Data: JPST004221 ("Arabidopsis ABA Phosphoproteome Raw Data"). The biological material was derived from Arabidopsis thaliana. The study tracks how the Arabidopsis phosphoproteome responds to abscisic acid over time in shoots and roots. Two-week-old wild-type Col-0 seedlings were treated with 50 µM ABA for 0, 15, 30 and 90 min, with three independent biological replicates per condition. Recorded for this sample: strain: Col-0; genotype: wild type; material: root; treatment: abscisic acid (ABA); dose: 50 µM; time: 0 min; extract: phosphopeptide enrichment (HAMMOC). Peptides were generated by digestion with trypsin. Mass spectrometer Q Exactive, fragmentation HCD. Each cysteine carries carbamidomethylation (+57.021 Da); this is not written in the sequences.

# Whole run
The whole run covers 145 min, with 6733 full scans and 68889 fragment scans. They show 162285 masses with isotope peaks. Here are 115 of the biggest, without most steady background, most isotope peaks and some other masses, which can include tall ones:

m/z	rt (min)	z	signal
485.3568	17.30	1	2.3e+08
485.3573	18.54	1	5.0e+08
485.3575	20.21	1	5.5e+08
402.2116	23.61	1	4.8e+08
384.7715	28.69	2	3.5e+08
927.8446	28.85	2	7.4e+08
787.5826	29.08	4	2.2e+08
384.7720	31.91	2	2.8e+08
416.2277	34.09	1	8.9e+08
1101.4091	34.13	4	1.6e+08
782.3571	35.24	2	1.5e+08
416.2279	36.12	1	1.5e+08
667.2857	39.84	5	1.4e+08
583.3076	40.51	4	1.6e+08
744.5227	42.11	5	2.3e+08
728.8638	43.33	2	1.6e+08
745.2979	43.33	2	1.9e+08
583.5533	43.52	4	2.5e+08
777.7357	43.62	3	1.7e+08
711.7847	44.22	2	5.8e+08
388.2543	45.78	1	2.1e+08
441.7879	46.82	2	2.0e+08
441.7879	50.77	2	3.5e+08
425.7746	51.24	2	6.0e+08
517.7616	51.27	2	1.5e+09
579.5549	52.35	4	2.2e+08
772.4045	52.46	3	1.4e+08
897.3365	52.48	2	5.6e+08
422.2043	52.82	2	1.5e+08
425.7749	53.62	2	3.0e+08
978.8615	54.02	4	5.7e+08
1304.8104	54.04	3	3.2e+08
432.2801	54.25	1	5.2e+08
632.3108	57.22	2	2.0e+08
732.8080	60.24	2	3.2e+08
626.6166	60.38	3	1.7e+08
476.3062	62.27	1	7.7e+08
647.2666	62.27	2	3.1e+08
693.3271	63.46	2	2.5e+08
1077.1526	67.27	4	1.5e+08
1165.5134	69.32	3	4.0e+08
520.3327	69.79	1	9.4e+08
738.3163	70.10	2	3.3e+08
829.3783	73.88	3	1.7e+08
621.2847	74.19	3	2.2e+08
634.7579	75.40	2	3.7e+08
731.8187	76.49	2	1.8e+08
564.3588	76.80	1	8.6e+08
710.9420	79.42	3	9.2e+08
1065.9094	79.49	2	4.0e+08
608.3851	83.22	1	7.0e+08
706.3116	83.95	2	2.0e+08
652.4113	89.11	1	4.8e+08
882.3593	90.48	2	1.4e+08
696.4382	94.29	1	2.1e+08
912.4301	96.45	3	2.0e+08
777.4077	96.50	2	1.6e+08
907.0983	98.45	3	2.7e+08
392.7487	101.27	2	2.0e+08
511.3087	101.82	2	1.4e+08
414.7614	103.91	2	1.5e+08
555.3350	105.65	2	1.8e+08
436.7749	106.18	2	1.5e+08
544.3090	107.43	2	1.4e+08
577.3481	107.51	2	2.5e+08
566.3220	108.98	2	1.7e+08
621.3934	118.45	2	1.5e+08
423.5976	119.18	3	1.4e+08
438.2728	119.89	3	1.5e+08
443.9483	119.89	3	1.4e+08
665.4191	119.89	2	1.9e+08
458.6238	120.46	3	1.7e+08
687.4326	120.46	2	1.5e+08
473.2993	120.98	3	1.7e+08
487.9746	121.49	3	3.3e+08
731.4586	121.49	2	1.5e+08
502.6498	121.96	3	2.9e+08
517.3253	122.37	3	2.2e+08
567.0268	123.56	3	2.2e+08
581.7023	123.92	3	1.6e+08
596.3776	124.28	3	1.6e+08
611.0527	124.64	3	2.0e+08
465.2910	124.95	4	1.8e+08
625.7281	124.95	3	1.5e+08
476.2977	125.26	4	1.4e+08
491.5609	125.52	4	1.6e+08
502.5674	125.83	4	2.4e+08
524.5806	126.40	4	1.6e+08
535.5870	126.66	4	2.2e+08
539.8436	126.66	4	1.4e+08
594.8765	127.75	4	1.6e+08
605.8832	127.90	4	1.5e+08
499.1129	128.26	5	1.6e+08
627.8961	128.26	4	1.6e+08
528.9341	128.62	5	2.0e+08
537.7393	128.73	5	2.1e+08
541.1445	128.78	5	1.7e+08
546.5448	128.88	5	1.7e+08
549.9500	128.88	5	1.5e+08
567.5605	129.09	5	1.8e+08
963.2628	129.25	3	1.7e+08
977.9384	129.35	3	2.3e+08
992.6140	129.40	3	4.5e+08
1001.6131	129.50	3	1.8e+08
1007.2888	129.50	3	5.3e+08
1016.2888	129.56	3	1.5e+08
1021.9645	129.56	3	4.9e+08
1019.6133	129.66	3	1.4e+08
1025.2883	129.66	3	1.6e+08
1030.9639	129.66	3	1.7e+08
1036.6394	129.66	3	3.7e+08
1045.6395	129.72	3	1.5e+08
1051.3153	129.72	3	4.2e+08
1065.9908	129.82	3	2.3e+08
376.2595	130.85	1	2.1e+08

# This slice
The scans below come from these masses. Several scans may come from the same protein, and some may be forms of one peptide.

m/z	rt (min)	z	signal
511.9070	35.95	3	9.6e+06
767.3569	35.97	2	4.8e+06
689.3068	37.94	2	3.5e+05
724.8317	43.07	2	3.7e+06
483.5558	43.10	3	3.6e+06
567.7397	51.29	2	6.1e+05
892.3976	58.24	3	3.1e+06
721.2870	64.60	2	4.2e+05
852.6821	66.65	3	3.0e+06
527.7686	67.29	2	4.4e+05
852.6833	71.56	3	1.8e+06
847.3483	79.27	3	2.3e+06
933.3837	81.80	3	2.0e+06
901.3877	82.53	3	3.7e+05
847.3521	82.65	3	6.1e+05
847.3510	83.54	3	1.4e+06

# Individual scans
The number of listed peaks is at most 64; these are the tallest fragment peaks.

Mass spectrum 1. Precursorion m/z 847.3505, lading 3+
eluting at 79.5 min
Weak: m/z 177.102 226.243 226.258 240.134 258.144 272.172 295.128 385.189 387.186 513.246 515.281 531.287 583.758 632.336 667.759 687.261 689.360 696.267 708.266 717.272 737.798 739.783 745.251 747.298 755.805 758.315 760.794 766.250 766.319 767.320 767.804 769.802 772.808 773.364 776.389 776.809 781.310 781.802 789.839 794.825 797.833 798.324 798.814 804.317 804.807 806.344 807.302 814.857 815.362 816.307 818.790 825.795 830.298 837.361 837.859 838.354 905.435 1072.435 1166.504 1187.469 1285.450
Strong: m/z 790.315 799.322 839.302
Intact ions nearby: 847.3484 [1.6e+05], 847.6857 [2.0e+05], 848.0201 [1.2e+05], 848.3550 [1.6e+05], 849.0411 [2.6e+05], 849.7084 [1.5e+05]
Assignments: [(272.172, "y2"), (531.287, "y5"), (632.336, "y6"), (689.360, "y7"), (776.389, "y8"), (905.435, "y9"), (1166.504, "y11"), (583.758, "y11++"), (385.189, "b4-H3PO4"), (513.246, "b5-H3PO4")]
What it could be: {"AMS[+79.9663]LQMDSTSLENM[+15.9949]ESGTSTAPR": "toss-up, 40%", "AMSLQMDSTS[+79.9663]LENM[+15.9949]ESGTSTAPR": "long shot, 25%", "AMSLQMDS[+79.9663]TSLENM[+15.9949]ESGTSTAPR": "long shot, 15%", "AMSLQMDST[+79.9663]SLENM[+15.9949]ESGTSTAPR": "long shot, 5%"}
These differ only in where the modification sits.

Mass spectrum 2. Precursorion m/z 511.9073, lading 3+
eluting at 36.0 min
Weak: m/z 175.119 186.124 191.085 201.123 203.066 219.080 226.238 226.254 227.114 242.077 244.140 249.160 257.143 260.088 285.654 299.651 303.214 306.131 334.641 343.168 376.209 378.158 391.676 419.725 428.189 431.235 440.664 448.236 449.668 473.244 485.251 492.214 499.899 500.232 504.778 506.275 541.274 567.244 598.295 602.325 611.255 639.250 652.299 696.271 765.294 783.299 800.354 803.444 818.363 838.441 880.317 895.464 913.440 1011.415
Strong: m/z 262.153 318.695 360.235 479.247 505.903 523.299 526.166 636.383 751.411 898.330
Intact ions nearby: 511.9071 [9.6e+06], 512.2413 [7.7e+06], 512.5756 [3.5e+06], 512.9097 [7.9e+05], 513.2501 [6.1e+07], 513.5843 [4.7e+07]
Assignments: [(175.119, "y1"), (303.214, "y2"), (360.235, "y3"), (523.299, "y4"), (262.153, "y4++"), (636.383, "y5"), (318.695, "y5++"), (751.411, "y6"), (376.209, "y6++"), (838.441, "y7"), (419.725, "y7++"), (895.464, "y8"), (448.236, "y8++"), (504.778, "y9++"), (244.140, "b2"), (526.166, "b4"), (639.250, "b5"), (696.271, "b6"), (783.299, "b7"), (898.330, "b8"), (449.668, "b8++"), (1011.415, "b9"), (506.275, "y4-NH3"), (227.114, "b2-NH3"), (428.189, "b4-H3PO4"), (541.274, "b5-H3PO4"), (598.295, "b6-H3PO4"), (299.651, "b6-H3PO4++"), (765.294, "b7-H2O"), (343.168, "b7-H3PO4++"), (800.354, "b8-H3PO4"), (880.317, "b8-H2O"), (440.664, "b8-H2O++"), (913.440, "b9-H3PO4"), (611.255, "a5"), (479.247, "precursor-H3PO4+++"), (505.903, "precursor-H2O+++"), (186.124, "int. GK"), (203.066, "int. SD"), (242.077, "int. GSD-H2O"), (260.088, "int. GSD")]
What it could be: {"SRS[+79.9663]DLGSDLYGKR": "near certain, 98%"}

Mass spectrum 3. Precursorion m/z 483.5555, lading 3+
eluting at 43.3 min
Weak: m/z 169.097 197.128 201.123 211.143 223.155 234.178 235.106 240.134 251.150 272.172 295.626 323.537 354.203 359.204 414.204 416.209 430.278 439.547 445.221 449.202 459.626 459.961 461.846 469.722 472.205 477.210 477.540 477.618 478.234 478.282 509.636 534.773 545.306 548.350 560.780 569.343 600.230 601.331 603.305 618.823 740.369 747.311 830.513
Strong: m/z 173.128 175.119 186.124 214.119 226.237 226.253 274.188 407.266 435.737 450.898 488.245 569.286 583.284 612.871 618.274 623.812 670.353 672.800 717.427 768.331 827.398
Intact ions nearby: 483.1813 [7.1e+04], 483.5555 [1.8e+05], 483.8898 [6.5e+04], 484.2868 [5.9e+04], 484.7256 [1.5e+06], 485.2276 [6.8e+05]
Assignments: [(175.119, "y1"), (603.305, "y5"), (740.369, "y6"), (827.398, "y7"), (414.204, "y7++"), (478.234, "y8++"), (534.773, "y9++"), (618.274, "y10++"), (214.119, "b2"), (469.722, "y8-NH3++"), (569.286, "y10-H3PO4++"), (618.823, "y11-H3PO4++"), (186.124, "a2"), (450.898, "precursor-H3PO4+++")]
What it could be: {"NVS[+79.9663]LQSHEDLAR": "near certain, 99%"}

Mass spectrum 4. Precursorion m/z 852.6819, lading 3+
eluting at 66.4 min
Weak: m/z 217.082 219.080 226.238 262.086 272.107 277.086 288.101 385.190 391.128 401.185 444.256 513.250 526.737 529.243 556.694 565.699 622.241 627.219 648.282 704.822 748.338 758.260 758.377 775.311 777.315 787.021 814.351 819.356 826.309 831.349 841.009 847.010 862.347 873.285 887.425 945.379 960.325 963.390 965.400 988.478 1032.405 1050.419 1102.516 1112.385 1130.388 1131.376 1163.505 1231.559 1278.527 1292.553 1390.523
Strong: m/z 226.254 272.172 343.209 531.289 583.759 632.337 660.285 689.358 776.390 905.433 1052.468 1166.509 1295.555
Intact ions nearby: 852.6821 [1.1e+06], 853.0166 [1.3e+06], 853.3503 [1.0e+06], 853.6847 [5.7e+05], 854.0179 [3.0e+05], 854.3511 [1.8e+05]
Assignments: [(272.172, "y2"), (343.209, "y3"), (444.256, "y4"), (531.289, "y5"), (632.337, "y6"), (689.358, "y7"), (776.390, "y8"), (905.433, "y9"), (1052.468, "y10"), (526.737, "y10++"), (1166.509, "y11"), (583.759, "y11++"), (1295.555, "y12"), (648.282, "y12++"), (704.822, "y13++"), (748.338, "y14++"), (219.080, "b2"), (627.219, "b5"), (758.260, "b6"), (873.285, "b7"), (960.325, "b8"), (1390.523, "b12"), (758.377, "y8-H2O"), (887.425, "y9-H2O"), (1102.516, "y11-CH4SO"), (1231.559, "y12-CH4SO"), (1278.527, "y12-NH3"), (288.101, "b3-H3PO4"), (401.185, "b4-H3PO4"), (529.243, "b5-H3PO4"), (660.285, "b6-H3PO4"), (775.311, "b7-H3PO4"), (862.347, "b8-H3PO4"), (963.390, "b9-H3PO4"), (1050.419, "b10-H3PO4"), (1130.388, "b10-H2O"), (1131.376, "b10-NH3"), (1163.505, "b11-H3PO4"), (1292.553, "b12-H3PO4"), (831.349, "precursor-CH4SO+++"), (847.010, "precursor-NH3+++"), (217.082, "int. ES"), (262.086, "int. NM[+15.9949]"), (277.086, "int. M[+15.9949]E"), (391.128, "int. ENM[+15.9949]")]
What it could be: {"AM[+15.9949]S[+79.9663]LQMDSTSLENM[+15.9949]ESGTSTAPR": "near certain, 99%"}

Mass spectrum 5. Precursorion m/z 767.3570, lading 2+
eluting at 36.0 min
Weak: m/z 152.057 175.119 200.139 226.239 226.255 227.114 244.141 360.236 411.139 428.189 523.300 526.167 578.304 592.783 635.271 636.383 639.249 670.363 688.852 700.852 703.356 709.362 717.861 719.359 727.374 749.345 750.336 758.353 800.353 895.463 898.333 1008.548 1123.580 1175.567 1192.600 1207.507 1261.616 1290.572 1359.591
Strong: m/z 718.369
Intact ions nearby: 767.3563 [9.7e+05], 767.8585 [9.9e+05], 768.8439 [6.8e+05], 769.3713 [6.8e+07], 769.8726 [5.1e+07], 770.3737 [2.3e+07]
Same neutral mass as scan 2, at another charge and at about the same time. The peaks in common include scan 2's b4, b5, b8, y1, y3, y4, y5 and y8.
Assignments: [(175.119, "y1"), (360.236, "y3"), (523.300, "y4"), (636.383, "y5"), (895.463, "y8"), (1008.548, "y9"), (1123.580, "y10"), (1290.572, "y11"), (244.141, "b2"), (411.139, "b3"), (526.167, "b4"), (639.249, "b5"), (898.333, "b8"), (1359.591, "b12"), (1192.600, "y11-H3PO4"), (227.114, "b2-NH3"), (428.189, "b4-H3PO4"), (800.353, "b8-H3PO4"), (1261.616, "b12-H3PO4"), (718.369, "precursor-H3PO4++"), (758.353, "precursor-H2O++")]
What it could be: {"SRS[+79.9663]DLGSDLYGKR": "near certain, 99%"}

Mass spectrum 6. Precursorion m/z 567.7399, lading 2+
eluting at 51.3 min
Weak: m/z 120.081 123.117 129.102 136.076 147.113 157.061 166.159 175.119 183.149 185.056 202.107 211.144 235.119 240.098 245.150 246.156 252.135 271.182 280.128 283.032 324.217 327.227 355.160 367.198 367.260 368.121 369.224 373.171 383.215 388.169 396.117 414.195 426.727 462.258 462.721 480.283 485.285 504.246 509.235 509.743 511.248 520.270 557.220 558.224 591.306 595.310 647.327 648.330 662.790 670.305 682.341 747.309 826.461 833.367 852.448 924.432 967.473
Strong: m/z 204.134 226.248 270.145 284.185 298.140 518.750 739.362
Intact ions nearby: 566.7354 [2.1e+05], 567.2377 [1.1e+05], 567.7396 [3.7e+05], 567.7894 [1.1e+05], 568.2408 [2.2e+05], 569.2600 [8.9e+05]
Assignments: [(147.113, "y1"), (204.134, "y2"), (367.198, "y3"), (480.283, "y4"), (595.310, "y5"), (682.341, "y6"), (739.362, "y7"), (852.448, "y8"), (426.727, "y8++"), (967.473, "y9"), (283.032, "b2"), (396.117, "b3"), (129.102, "y1-H2O"), (185.056, "b2-H3PO4"), (298.140, "b3-H3PO4"), (355.160, "b4-H3PO4"), (557.220, "b6-H3PO4"), (670.305, "b7-H3PO4"), (833.367, "b8-H3PO4"), (368.121, "a3"), (518.750, "precursor-H3PO4++"), (373.171, "int. DLGS"), (136.076, "imm(Y)")]
What it could be: {"S[+79.9663]DLGSDLYGK": "near certain, 99%"}

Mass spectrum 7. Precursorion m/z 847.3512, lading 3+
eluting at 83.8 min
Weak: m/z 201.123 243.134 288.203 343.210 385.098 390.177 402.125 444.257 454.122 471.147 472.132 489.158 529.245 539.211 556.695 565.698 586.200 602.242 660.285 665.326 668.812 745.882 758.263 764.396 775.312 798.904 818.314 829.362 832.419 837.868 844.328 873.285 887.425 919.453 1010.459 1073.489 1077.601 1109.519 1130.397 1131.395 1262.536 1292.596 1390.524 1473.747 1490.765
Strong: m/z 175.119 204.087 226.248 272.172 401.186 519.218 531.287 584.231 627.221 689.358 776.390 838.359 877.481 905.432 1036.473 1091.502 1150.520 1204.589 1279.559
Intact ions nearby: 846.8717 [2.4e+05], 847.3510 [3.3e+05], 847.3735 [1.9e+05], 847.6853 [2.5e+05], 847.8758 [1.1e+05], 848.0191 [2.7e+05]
Against scan 4, the neutral mass is about 15.99 Da lighter. Recurring here: that scan's b12, y2, y3, y4, y5, y7, y8 and y9. Shifted by that mass: scan 4's y10 to 1036.473, y11 to 1150.520, y12 to 1279.559.
Assignments: [(175.119, "y1"), (272.172, "y2"), (343.210, "y3"), (444.257, "y4"), (531.287, "y5"), (689.358, "y7"), (776.390, "y8"), (905.432, "y9"), (1036.473, "y10"), (1150.520, "y11"), (1279.559, "y12"), (627.221, "b5"), (758.263, "b6"), (873.285, "b7"), (1390.524, "b12"), (887.425, "y9-H2O"), (1262.536, "y12-NH3"), (401.186, "b4-H3PO4"), (529.245, "b5-H3PO4"), (660.285, "b6-H3PO4"), (775.312, "b7-H3PO4"), (1130.397, "b10-H2O"), (201.123, "int. SL"), (243.134, "int. LE"), (1131.395, "b10-H2O 13C")]
What it could be: {"AM[+15.9949]S[+79.9663]LQMDSTSLENMESGTSTAPR": "near certain, 99%"}

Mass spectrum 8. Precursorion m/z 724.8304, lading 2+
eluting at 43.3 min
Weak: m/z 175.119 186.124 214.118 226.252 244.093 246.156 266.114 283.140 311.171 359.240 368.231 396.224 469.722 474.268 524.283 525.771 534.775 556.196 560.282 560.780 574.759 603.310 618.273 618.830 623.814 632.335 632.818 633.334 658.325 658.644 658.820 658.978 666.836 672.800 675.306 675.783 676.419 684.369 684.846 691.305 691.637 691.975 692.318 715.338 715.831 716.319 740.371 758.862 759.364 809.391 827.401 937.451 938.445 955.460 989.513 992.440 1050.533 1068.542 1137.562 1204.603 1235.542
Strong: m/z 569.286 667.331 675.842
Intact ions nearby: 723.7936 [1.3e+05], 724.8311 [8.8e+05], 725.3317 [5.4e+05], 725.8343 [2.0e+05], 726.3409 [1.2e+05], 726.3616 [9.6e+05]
The same neutral mass as scan 3, at another charge and at about the same time. Shared peaks include scan 3's b2, y1, y5, y6, y7, y9++ and y10++.
Assignments: [(175.119, "y1"), (246.156, "y2"), (359.240, "y3"), (474.268, "y4"), (603.310, "y5"), (740.371, "y6"), (827.401, "y7"), (955.460, "y8"), (1068.542, "y9"), (534.775, "y9++"), (1235.542, "y10"), (618.273, "y10++"), (214.118, "b2"), (809.391, "y7-H2O"), (937.451, "y8-H2O"), (469.722, "y8-NH3++"), (1050.533, "y9-H2O"), (525.771, "y9-H2O++"), (1137.562, "y10-H3PO4"), (569.286, "y10-H3PO4++"), (283.140, "b3-H3PO4"), (396.224, "b4-H3PO4"), (524.283, "b5-H3PO4"), (992.440, "b9-H3PO4"), (186.124, "a2"), (675.842, "precursor-H3PO4++"), (715.831, "precursor-H2O++"), (716.319, "precursor-NH3++")]
What it could be: {"NVS[+79.9663]LQSHEDLAR": "near certain, 99%"}

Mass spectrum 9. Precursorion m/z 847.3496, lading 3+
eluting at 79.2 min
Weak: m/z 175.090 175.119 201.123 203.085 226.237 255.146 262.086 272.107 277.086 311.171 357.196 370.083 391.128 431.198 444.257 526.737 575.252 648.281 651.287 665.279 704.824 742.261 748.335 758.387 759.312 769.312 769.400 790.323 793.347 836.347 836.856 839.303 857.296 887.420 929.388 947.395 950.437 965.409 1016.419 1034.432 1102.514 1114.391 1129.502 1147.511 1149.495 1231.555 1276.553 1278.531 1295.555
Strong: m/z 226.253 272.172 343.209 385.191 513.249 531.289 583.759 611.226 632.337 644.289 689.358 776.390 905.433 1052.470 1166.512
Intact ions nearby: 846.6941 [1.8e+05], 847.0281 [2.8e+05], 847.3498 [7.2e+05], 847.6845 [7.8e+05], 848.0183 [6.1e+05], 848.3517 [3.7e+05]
Same precursor as scan 7, but 5 min earlier. A modification may sit on another residue here, which would move the fragments between the two sites. Recurring here: that scan's y1, y2, y3, y4, y5, y7, y8 and y9.
Assignments: [(175.119, "y1"), (272.172, "y2"), (343.209, "y3"), (444.257, "y4"), (531.289, "y5"), (632.337, "y6"), (689.358, "y7"), (776.390, "y8"), (905.433, "y9"), (1052.470, "y10"), (526.737, "y10++"), (1166.512, "y11"), (583.759, "y11++"), (1295.555, "y12"), (648.281, "y12++"), (704.824, "y13++"), (748.335, "y14++"), (965.409, "y18++"), (203.085, "b2"), (370.083, "b3"), (611.226, "b5"), (742.261, "b6"), (857.296, "b7"), (255.146, "y2-NH3"), (887.420, "y9-H2O"), (1102.514, "y11-CH4SO"), (1231.555, "y12-CH4SO"), (1278.531, "y12-NH3"), (272.107, "b3-H3PO4"), (385.191, "b4-H3PO4"), (513.249, "b5-H3PO4"), (644.289, "b6-H3PO4"), (759.312, "b7-H3PO4"), (947.395, "b9-H3PO4"), (1034.432, "b10-H3PO4"), (1114.391, "b10-H2O"), (1147.511, "b11-H3PO4"), (1276.553, "b12-H3PO4"), (175.090, "a2"), (201.123, "int. SL"), (262.086, "int. NM[+15.9949]"), (277.086, "int. M[+15.9949]E"), (391.128, "int. ENM[+15.9949]")]
What it could be: {"AMS[+79.9663]LQMDSTSLENM[+15.9949]ESGTSTAPR": "near certain, 99%"}

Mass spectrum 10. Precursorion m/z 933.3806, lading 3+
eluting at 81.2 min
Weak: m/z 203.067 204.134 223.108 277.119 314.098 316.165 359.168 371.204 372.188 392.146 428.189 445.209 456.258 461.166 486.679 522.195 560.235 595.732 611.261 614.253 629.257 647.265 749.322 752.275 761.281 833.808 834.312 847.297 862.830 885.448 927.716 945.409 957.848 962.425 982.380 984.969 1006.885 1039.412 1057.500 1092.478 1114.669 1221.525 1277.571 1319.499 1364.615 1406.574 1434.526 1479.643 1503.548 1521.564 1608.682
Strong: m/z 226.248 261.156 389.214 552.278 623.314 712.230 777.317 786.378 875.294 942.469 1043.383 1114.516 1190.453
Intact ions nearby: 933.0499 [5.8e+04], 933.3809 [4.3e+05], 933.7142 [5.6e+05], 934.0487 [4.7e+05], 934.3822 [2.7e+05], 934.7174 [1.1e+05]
Assignments: [(204.134, "y2"), (261.156, "y3"), (389.214, "y4"), (552.278, "y5"), (623.314, "y6"), (786.378, "y7"), (885.448, "y8"), (942.469, "y9"), (1057.500, "y10"), (1114.516, "y11"), (1277.571, "y12"), (1364.615, "y13"), (1479.643, "y14"), (1608.682, "y15"), (962.425, "y18++"), (359.168, "b3"), (712.230, "b6"), (875.294, "b7"), (486.679, "b8++"), (1043.383, "b9"), (522.195, "b9++"), (1190.453, "b10"), (595.732, "b10++"), (1319.499, "b11"), (1434.526, "b12"), (1521.564, "b13"), (761.281, "b13++"), (1006.885, "b18++"), (371.204, "y4-H2O"), (372.188, "y4-NH3"), (428.189, "b4-H3PO4"), (614.253, "b6-H3PO4"), (777.317, "b7-H3PO4"), (945.409, "b9-H3PO4"), (1092.478, "b10-H3PO4"), (1221.525, "b11-H3PO4"), (611.261, "b11-H3PO4++"), (1503.548, "b13-H2O"), (752.275, "b13-H2O++"), (833.808, "b14-H2O++"), (847.297, "a7"), (203.067, "int. SD"), (277.119, "int. FE"), (316.165, "int. PAF"), (392.146, "int. FED"), (445.209, "int. PAFE"), (560.235, "int. PAFED"), (647.265, "int. PAFEDS"), (834.312, "b14-H2O++ 13C")]
What it could be: {"RSDS[+79.9663]GEYPAFEDSYGDGVYAYQGGK": "very likely, 90%", "RS[+79.9663]DSGEYPAFEDSYGDGVYAYQGGK": "long shot, 10%"}
These differ only in where the modification sits.

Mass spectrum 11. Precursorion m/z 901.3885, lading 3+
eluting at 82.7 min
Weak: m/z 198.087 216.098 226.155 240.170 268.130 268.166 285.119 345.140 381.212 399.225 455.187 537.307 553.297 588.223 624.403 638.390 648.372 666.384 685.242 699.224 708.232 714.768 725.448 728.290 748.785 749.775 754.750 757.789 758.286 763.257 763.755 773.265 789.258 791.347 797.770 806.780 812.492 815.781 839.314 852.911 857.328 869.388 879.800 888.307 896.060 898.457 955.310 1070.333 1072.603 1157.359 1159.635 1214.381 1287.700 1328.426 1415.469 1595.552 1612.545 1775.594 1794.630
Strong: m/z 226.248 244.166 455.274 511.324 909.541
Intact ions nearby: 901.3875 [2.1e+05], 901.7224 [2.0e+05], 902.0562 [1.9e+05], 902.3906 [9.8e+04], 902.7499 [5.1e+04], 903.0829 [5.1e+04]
Assignments: [(244.166, "y2"), (511.324, "y5"), (624.403, "y6"), (725.448, "y7"), (812.492, "y8"), (909.541, "y9"), (455.274, "y9++"), (1072.603, "y10"), (1159.635, "y11"), (1287.700, "y12"), (345.140, "b4"), (588.223, "b7"), (955.310, "b10"), (1070.333, "b11"), (1157.359, "b12"), (1214.381, "b13"), (1328.426, "b14"), (1415.469, "b15"), (226.155, "y2-H2O"), (455.187, "b6-H2O"), (728.290, "b9-H3PO4"), (857.328, "b10-H3PO4"), (1612.545, "b17-H2O"), (1775.594, "b18-H2O"), (198.087, "int. SQ-H2O"), (216.098, "int. SQ"), (268.166, "int. LPG"), (399.225, "int. PSTL"), (553.297, "int. PSTLPG")]
What it could be: {"TAGDGADS[+79.9663]AEDSGNSQSYPSTLPGIPK": "near certain, 98%"}

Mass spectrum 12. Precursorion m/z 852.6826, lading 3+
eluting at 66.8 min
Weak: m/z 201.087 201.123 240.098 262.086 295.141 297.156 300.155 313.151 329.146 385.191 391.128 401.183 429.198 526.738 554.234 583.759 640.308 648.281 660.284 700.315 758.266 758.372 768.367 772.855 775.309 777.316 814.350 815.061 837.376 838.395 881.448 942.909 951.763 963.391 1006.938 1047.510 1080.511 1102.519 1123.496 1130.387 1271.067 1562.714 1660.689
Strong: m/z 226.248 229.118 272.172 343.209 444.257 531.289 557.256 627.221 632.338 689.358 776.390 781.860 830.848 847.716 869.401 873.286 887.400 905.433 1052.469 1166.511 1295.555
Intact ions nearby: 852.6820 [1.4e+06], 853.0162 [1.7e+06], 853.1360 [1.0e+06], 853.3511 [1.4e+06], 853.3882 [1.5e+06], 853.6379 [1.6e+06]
Same precursor as scan 4 and at about the same time. Shared peaks include that scan's y8, y9, y10, y10++, y11, y11++, y12 and y12++.
Assignments: [(272.172, "y2"), (343.209, "y3"), (444.257, "y4"), (531.289, "y5"), (632.338, "y6"), (689.358, "y7"), (776.390, "y8"), (905.433, "y9"), (1052.469, "y10"), (526.738, "y10++"), (1166.511, "y11"), (583.759, "y11++"), (1295.555, "y12"), (648.281, "y12++"), (627.221, "b5"), (758.266, "b6"), (873.286, "b7"), (758.372, "y8-H2O"), (1102.519, "y11-CH4SO"), (401.183, "b4-H3PO4"), (660.284, "b6-H3PO4"), (775.309, "b7-H3PO4"), (963.391, "b9-H3PO4"), (1130.387, "b10-H2O"), (201.123, "int. SL"), (262.086, "int. NM[+15.9949]"), (391.128, "int. ENM[+15.9949]")]
What it could be: {"AM[+15.9949]S[+79.9663]LQMDSTSLENM[+15.9949]ESGTSTAPR": "very likely, 90%", "AMS[+79.9663]LQM[+15.9949]DSTSLENM[+15.9949]ESGTSTAPR": "long shot, 10%"}
These differ only in where the modification sits.

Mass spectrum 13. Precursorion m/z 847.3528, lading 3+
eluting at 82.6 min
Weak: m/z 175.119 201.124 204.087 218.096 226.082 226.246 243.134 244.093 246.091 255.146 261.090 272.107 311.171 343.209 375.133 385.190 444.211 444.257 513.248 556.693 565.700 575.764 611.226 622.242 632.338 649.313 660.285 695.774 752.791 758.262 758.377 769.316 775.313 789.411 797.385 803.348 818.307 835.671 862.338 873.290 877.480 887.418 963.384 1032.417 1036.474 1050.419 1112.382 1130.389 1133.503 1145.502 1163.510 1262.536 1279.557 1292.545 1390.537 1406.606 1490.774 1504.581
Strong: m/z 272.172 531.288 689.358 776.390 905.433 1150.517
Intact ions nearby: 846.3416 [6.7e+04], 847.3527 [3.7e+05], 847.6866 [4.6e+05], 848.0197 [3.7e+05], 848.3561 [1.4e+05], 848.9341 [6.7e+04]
Same precursor as scan 7. A modification may sit on another residue here, which would move the fragments between the two sites. Recurring here: scan 7's y4, y5, y7, y8, y9, y10, y11 and y12.
Assignments: [(175.119, "y1"), (272.172, "y2"), (343.209, "y3"), (444.257, "y4"), (531.288, "y5"), (632.338, "y6"), (689.358, "y7"), (776.390, "y8"), (905.433, "y9"), (1036.474, "y10"), (1150.517, "y11"), (575.764, "y11++"), (1279.557, "y12"), (611.226, "b5"), (758.262, "b6"), (873.290, "b7"), (1390.537, "b12"), (1504.581, "b13"), (255.146, "y2-NH3"), (758.377, "y8-H2O"), (887.418, "y9-H2O"), (444.211, "y9-H2O++"), (1262.536, "y12-NH3"), (272.107, "b3-H3PO4"), (385.190, "b4-H3PO4"), (513.248, "b5-H3PO4"), (660.285, "b6-H3PO4"), (775.313, "b7-H3PO4"), (862.338, "b8-H3PO4"), (963.384, "b9-H3PO4"), (1050.419, "b10-H3PO4"), (1130.389, "b10-H2O"), (1163.510, "b11-H3PO4"), (1292.545, "b12-H3PO4"), (1406.606, "b13-H3PO4"), (201.124, "int. SL"), (218.096, "int. NM-CO"), (226.082, "int. EN-H2O"), (243.134, "int. LE"), (244.093, "int. EN"), (246.091, "int. NM"), (261.090, "int. ME"), (375.133, "int. ENM")]
What it could be: {"AMS[+79.9663]LQM[+15.9949]DSTSLENMESGTSTAPR": "near certain, 99%"}

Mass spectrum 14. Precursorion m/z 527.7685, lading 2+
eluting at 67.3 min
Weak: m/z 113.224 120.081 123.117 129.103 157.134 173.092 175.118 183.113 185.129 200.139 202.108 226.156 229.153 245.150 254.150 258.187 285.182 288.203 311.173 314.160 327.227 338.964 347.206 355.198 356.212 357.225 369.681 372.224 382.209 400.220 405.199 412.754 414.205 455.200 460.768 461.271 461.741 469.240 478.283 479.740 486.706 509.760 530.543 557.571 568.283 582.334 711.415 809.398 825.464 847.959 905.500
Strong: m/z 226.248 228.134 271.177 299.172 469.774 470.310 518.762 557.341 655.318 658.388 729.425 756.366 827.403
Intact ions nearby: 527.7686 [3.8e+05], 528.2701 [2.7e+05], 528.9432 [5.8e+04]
Assignments: [(175.118, "y1"), (288.203, "y2"), (455.200, "y3"), (568.283, "y4"), (655.318, "y5"), (756.366, "y6"), (827.403, "y7"), (414.205, "y7++"), (228.134, "b3"), (299.172, "b4"), (400.220, "b5"), (271.177, "y2-NH3"), (357.225, "y3-H3PO4"), (470.310, "y4-H3PO4"), (557.341, "y5-H3PO4"), (658.388, "y6-H3PO4"), (369.681, "y6-H2O++"), (729.425, "y7-H3PO4"), (809.398, "y7-H2O"), (405.199, "y7-H2O++"), (461.741, "y8-H2O++"), (382.209, "b5-H2O"), (469.240, "b6-H2O"), (200.139, "a3"), (372.224, "a5"), (518.762, "precursor-H2O++"), (157.134, "int. LA-CO"), (173.092, "int. AT"), (185.129, "int. LA")]
What it could be: {"GGLATSIS[+79.9663]IR": "near certain, 99%"}

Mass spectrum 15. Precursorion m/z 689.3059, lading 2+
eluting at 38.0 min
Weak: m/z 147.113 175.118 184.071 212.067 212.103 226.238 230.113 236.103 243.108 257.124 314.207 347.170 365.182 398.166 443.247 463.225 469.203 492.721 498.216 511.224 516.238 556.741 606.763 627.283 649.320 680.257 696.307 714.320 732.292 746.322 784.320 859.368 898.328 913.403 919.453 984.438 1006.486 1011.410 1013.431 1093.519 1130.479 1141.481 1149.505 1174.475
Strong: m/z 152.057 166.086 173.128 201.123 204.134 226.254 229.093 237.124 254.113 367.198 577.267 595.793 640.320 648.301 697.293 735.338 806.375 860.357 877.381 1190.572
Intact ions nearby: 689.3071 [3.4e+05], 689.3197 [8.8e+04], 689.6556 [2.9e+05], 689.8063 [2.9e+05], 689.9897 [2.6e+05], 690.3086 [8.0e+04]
Compared with scan 5, the neutral mass is about 156.10 Da lighter. Recurring here: that scan's b8. Moved by the same mass: scan 5's y3 to 204.134 (y2 here), y4 to 367.198 (y3 here).
Assignments: [(147.113, "y1"), (204.134, "y2"), (367.198, "y3"), (898.328, "b8"), (1011.410, "b9"), (1174.475, "b10"), (640.320, "precursor-H3PO4++")]
What it could be: {"S[+79.9663]RSDLGSDLYGK": "toss-up, 60%", "SRS[+79.9663]DLGSDLYGK": "long shot, 20%", "SRSDLGS[+79.9663]DLYGK": "long shot, 10%"}
These differ only in where the modification sits.

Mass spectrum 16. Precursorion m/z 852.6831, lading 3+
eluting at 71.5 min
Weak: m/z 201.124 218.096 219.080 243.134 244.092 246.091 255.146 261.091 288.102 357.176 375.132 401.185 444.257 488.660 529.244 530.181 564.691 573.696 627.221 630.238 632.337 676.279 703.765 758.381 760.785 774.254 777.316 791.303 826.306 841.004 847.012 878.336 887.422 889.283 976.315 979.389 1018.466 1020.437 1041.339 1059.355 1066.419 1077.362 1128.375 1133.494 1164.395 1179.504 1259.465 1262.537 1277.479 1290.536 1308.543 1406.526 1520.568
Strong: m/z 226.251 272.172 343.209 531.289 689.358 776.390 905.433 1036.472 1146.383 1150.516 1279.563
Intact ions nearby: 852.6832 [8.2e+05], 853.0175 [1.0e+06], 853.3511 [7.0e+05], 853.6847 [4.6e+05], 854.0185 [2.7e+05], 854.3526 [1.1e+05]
The same precursor as scan 12, but 5 min later. A modification may sit on another residue here, which would move the fragments between the two sites. Shared peaks include scan 12's y2, y3, y4, y5, y6, y7, y8 and y9.
Assignments: [(272.172, "y2"), (343.209, "y3"), (444.257, "y4"), (531.289, "y5"), (632.337, "y6"), (689.358, "y7"), (776.390, "y8"), (905.433, "y9"), (1036.472, "y10"), (1150.516, "y11"), (1279.563, "y12"), (219.080, "b2"), (627.221, "b5"), (774.254, "b6"), (889.283, "b7"), (976.315, "b8"), (1077.362, "b9"), (1164.395, "b10"), (1277.479, "b11"), (1406.526, "b12"), (1520.568, "b13"), (255.146, "y2-NH3"), (758.381, "y8-H2O"), (887.422, "y9-H2O"), (1018.466, "y10-H2O"), (1133.494, "y11-NH3"), (1262.537, "y12-NH3"), (1020.437, "y19-H2O++"), (288.102, "b3-H3PO4"), (401.185, "b4-H3PO4"), (529.244, "b5-H3PO4"), (676.279, "b6-H3PO4"), (791.303, "b7-H3PO4"), (878.336, "b8-H3PO4"), (979.389, "b9-H3PO4"), (1059.355, "b9-H2O"), (1066.419, "b10-H3PO4"), (1146.383, "b10-H2O"), (1179.504, "b11-H3PO4"), (1259.465, "b11-H2O"), (1308.543, "b12-H3PO4"), (847.012, "precursor-NH3+++"), (201.124, "int. SL"), (218.096, "int. NM-CO"), (243.134, "int. LE"), (244.092, "int. EN"), (246.091, "int. NM"), (261.091, "int. ME"), (357.176, "int. LEN"), (375.132, "int. ENM")]
What it could be: {"AM[+15.9949]S[+79.9663]LQM[+15.9949]DSTSLENMESGTSTAPR": "near certain, 99%"}

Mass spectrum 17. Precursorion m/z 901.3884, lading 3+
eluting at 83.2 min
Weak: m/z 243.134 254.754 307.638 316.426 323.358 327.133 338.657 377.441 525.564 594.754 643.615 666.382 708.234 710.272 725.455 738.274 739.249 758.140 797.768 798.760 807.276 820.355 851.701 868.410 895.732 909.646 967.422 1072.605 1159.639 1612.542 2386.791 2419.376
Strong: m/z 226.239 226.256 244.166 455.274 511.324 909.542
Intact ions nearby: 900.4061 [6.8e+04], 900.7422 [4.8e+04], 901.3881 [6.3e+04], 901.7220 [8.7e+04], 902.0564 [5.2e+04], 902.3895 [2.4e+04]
Assignments: [(244.166, "y2"), (511.324, "y5"), (725.455, "y7"), (909.542, "y9"), (455.274, "y9++"), (1072.605, "y10"), (1159.639, "y11"), (327.133, "b4-H2O"), (1612.542, "b17-H2O")]
What it could be: {"TAGDGADS[+79.9663]AEDSGNSQSYPSTLPGIPK": "long shot, 15%", "T[+79.9663]AGDGADSAEDSGNSQSYPSTLPGIPK": "long shot, 15%", "TAGDGADSAEDSGNS[+79.9663]QSYPSTLPGIPK": "long shot, 15%", "TAGDGADSAEDS[+79.9663]GNSQSYPSTLPGIPK": "long shot, 15%"}
These differ only in where the modification sits.

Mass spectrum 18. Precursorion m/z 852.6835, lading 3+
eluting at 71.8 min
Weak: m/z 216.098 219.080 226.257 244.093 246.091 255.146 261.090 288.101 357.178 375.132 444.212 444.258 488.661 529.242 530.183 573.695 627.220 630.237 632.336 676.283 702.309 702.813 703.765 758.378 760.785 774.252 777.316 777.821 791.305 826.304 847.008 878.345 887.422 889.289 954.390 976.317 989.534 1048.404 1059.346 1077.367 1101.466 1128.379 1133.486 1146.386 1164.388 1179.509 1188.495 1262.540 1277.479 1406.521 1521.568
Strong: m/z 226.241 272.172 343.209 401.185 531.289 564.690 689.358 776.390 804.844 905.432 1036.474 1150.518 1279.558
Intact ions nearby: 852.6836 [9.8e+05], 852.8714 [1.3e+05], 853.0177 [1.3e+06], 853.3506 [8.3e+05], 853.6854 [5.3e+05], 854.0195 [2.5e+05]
Same precursor as scan 16 and at about the same time. Recurring here: that scan's y5, y6, y7, y8, y9, y10, y11 and y12.
Assignments: [(272.172, "y2"), (343.209, "y3"), (444.258, "y4"), (531.289, "y5"), (632.336, "y6"), (689.358, "y7"), (776.390, "y8"), (905.432, "y9"), (1036.474, "y10"), (1150.518, "y11"), (1279.558, "y12"), (219.080, "b2"), (627.220, "b5"), (774.252, "b6"), (889.289, "b7"), (976.317, "b8"), (1077.367, "b9"), (1164.388, "b10"), (1277.479, "b11"), (1406.521, "b12"), (255.146, "y2-NH3"), (758.378, "y8-H2O"), (887.422, "y9-H2O"), (444.212, "y9-H2O++"), (1133.486, "y11-NH3"), (1262.540, "y12-NH3"), (288.101, "b3-H3PO4"), (401.185, "b4-H3PO4"), (529.242, "b5-H3PO4"), (676.283, "b6-H3PO4"), (791.305, "b7-H3PO4"), (878.345, "b8-H3PO4"), (1059.346, "b9-H2O"), (1146.386, "b10-H2O"), (1179.509, "b11-H3PO4"), (847.008, "precursor-NH3+++"), (216.098, "int. EN-CO"), (244.093, "int. EN"), (246.091, "int. NM"), (261.090, "int. ME"), (357.178, "int. LEN"), (375.132, "int. ENM")]
What it could be: {"AM[+15.9949]S[+79.9663]LQM[+15.9949]DSTSLENMESGTSTAPR": "near certain, 99%"}

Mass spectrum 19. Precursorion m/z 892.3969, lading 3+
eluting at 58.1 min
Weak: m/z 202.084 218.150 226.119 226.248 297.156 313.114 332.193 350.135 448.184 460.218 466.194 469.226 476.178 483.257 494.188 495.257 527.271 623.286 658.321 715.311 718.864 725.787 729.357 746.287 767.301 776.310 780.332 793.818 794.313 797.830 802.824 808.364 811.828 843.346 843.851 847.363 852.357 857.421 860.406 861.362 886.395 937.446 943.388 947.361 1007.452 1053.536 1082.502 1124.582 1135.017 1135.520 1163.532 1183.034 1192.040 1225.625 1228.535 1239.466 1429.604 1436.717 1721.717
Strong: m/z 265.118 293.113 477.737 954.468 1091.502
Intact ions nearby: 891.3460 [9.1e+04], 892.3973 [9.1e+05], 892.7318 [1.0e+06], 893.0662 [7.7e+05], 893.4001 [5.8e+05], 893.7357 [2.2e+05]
Assignments: no assignments
What it could be: no confident match

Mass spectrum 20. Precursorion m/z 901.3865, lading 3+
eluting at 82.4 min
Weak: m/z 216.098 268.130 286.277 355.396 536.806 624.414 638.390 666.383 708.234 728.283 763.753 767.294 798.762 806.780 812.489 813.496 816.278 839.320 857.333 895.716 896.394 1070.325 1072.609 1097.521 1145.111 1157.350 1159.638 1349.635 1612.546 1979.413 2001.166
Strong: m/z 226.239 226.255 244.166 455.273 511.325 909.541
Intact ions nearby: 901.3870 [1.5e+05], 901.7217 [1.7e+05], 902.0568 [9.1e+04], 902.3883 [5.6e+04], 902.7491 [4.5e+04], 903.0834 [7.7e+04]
Assignments: [(244.166, "y2"), (511.325, "y5"), (624.414, "y6"), (812.489, "y8"), (909.541, "y9"), (455.273, "y9++"), (1072.609, "y10"), (536.806, "y10++"), (1159.638, "y11"), (1070.325, "b11"), (728.283, "b9-H3PO4"), (857.333, "b10-H3PO4"), (1612.546, "b17-H2O"), (895.716, "precursor-NH3+++"), (216.098, "int. SQ"), (813.496, "y8 13C")]
What it could be: {"TAGDGADS[+79.9663]AEDSGNSQSYPSTLPGIPK": "toss-up, 40%", "T[+79.9663]AGDGADSAEDSGNSQSYPSTLPGIPK": "long shot, 30%", "TAGDGADSAEDSGNS[+79.9663]QSYPSTLPGIPK": "long shot, 10%", "TAGDGADSAEDS[+79.9663]GNSQSYPSTLPGIPK": "long shot, 10%"}
These differ only in where the modification sits.

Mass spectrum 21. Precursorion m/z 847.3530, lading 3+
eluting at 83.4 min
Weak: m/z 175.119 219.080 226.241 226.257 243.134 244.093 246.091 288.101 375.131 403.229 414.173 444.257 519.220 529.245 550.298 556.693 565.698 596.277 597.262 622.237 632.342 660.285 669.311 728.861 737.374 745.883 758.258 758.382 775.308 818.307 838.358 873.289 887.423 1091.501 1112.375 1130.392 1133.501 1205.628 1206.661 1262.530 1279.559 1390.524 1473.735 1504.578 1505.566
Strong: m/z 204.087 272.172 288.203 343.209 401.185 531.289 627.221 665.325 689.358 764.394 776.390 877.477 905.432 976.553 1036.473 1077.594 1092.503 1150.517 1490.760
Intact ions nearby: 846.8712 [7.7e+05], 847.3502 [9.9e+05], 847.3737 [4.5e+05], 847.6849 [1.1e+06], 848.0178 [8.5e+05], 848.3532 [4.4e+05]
Same precursor as scan 13. A modification may sit on another residue here, which would move the fragments between the two sites. Recurring here: that scan's y5, y6, y7, y8, y9, y10, y11 and y12.
Assignments: [(175.119, "y1"), (272.172, "y2"), (343.209, "y3"), (444.257, "y4"), (531.289, "y5"), (632.342, "y6"), (689.358, "y7"), (776.390, "y8"), (905.432, "y9"), (1036.473, "y10"), (1150.517, "y11"), (1279.559, "y12"), (219.080, "b2"), (627.221, "b5"), (758.258, "b6"), (873.289, "b7"), (1390.524, "b12"), (1504.578, "b13"), (758.382, "y8-H2O"), (887.423, "y9-H2O"), (1262.530, "y12-NH3"), (288.101, "b3-H3PO4"), (401.185, "b4-H3PO4"), (529.245, "b5-H3PO4"), (660.285, "b6-H3PO4"), (775.308, "b7-H3PO4"), (1130.392, "b10-H2O"), (243.134, "int. LE"), (244.093, "int. EN"), (246.091, "int. NM"), (375.131, "int. QMD")]
What it could be: {"AM[+15.9949]S[+79.9663]LQMDSTSLENMESGTSTAPR": "near certain, 99%"}

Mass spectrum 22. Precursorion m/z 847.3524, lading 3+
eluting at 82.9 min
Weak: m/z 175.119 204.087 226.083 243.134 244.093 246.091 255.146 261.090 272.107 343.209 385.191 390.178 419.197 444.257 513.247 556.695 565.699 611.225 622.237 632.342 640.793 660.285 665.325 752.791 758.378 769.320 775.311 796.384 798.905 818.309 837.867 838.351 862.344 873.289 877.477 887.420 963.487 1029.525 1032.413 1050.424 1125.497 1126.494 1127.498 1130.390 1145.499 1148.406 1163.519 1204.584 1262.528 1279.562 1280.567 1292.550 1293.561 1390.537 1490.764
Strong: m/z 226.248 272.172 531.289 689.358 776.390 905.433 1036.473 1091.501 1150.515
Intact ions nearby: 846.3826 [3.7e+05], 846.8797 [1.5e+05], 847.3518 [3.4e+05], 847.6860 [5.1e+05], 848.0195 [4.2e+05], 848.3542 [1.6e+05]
The same precursor as scan 13 and at about the same time. Shared peaks include scan 13's y5, y6, y7, y8, y9, y10, y11 and y12.
Assignments: [(175.119, "y1"), (272.172, "y2"), (343.209, "y3"), (444.257, "y4"), (531.289, "y5"), (632.342, "y6"), (689.358, "y7"), (776.390, "y8"), (905.433, "y9"), (1036.473, "y10"), (1150.515, "y11"), (1279.562, "y12"), (611.225, "b5"), (873.289, "b7"), (1148.406, "b10"), (1390.537, "b12"), (255.146, "y2-NH3"), (758.378, "y8-H2O"), (887.420, "y9-H2O"), (1262.528, "y12-NH3"), (272.107, "b3-H3PO4"), (385.191, "b4-H3PO4"), (513.247, "b5-H3PO4"), (660.285, "b6-H3PO4"), (775.311, "b7-H3PO4"), (862.344, "b8-H3PO4"), (1050.424, "b10-H3PO4"), (1130.390, "b10-H2O"), (1292.550, "b12-H3PO4"), (226.083, "int. EN-H2O"), (243.134, "int. LE"), (244.093, "int. EN"), (246.091, "int. NM"), (261.090, "int. ME"), (1293.561, "b12-H3PO4 13C")]
What it could be: {"AMS[+79.9663]LQM[+15.9949]DSTSLENMESGTSTAPR": "near certain, 99%"}

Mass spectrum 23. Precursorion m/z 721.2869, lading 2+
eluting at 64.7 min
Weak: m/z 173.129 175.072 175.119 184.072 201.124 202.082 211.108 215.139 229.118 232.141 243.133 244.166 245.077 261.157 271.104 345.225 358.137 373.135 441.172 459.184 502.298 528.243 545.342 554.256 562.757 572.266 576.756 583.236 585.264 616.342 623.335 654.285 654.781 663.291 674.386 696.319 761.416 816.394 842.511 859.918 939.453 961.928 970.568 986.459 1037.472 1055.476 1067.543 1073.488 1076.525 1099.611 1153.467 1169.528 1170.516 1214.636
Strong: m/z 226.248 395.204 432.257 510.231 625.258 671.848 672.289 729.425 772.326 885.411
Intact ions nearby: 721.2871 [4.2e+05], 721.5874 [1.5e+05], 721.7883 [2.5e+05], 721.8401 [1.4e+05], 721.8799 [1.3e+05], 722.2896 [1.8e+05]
Assignments: [(175.119, "y1"), (232.141, "y2"), (395.204, "y3"), (510.231, "y4"), (625.258, "y5"), (772.326, "y6"), (885.411, "y7"), (986.459, "y8"), (1153.467, "y9"), (175.072, "b2"), (1055.476, "y9-H3PO4"), (528.243, "y9-H3PO4++"), (1169.528, "y10-H3PO4"), (585.264, "y10-H3PO4++"), (271.104, "b3-H2O"), (358.137, "b4-H3PO4"), (459.184, "b5-H3PO4"), (572.266, "b6-H3PO4"), (184.072, "int. SN-H2O"), (202.082, "int. SN"), (215.139, "int. TL")]
What it could be: {"SSNS[+79.9663]TLFDDYGR": "near certain, 99%"}
Probably mixed in: EVDEQILNIQNK, 2+, precursor 721.88. Ions: b2 229.118, y2 261.157, y4 502.298, y5 616.342, y6 729.425, y7 842.511, y8 970.568, y9 1099.611, y10 1214.636

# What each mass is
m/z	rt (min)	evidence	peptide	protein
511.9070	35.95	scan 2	SRS[+79.9663]DLGSDLYGKR	FREE1
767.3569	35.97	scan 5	SRS[+79.9663]DLGSDLYGKR	FREE1
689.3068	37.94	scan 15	S[+79.9663]RSDLGSDLYGK (site uncertain)	FREE1
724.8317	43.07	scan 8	NVS[+79.9663]LQSHEDLAR	FREE1
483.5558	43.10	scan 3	NVS[+79.9663]LQSHEDLAR	FREE1
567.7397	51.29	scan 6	S[+79.9663]DLGSDLYGK	FREE1
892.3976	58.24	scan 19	unassigned	-
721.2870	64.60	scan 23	SSNS[+79.9663]TLFDDYGR	FREE1
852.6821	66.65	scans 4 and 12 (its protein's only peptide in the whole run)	AM[+15.9949]S[+79.9663]LQMDSTSLENM[+15.9949]ESGTSTAPR	LPP1 (rests on one peptide)
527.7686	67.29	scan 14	GGLATSIS[+79.9663]IR	EAF1A (or a close relative)
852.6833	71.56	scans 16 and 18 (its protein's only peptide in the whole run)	AM[+15.9949]S[+79.9663]LQM[+15.9949]DSTSLENMESGTSTAPR	LPP1 (rests on one peptide)
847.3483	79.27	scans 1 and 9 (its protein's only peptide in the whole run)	AMS[+79.9663]LQMDSTSLENM[+15.9949]ESGTSTAPR	LPP1 (rests on one peptide)
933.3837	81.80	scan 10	RSDS[+79.9663]GEYPAFEDSYGDGVYAYQGGK (site uncertain)	FREE1
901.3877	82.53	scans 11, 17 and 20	TAGDGADS[+79.9663]AEDSGNSQSYPSTLPGIPK	EAF1A (or a close relative)
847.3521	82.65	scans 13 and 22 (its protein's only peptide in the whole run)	AMS[+79.9663]LQM[+15.9949]DSTSLENMESGTSTAPR	LPP1 (rests on one peptide)
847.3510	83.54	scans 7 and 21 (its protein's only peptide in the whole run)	AM[+15.9949]S[+79.9663]LQMDSTSLENMESGTSTAPR	LPP1 (rests on one peptide)

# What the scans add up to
- Scans 2, 3, 5, 6, 8, 10, 15 and 23: 6 peptides of Protein FREE1 (FREE1, Q9ASS2). These scans cover residues 216-252, 265-276 and 528-539 of its 601 residues.
- Scans 11, 14 and 20: 2 peptides of Chromatin modification-related protein EAF1 A (EAF1A, F4J7T3). These scans cover residues 212-221 and 1106-1132 of its 1957 residues. Each could also come from a close relative. Scan 17 may belong here too.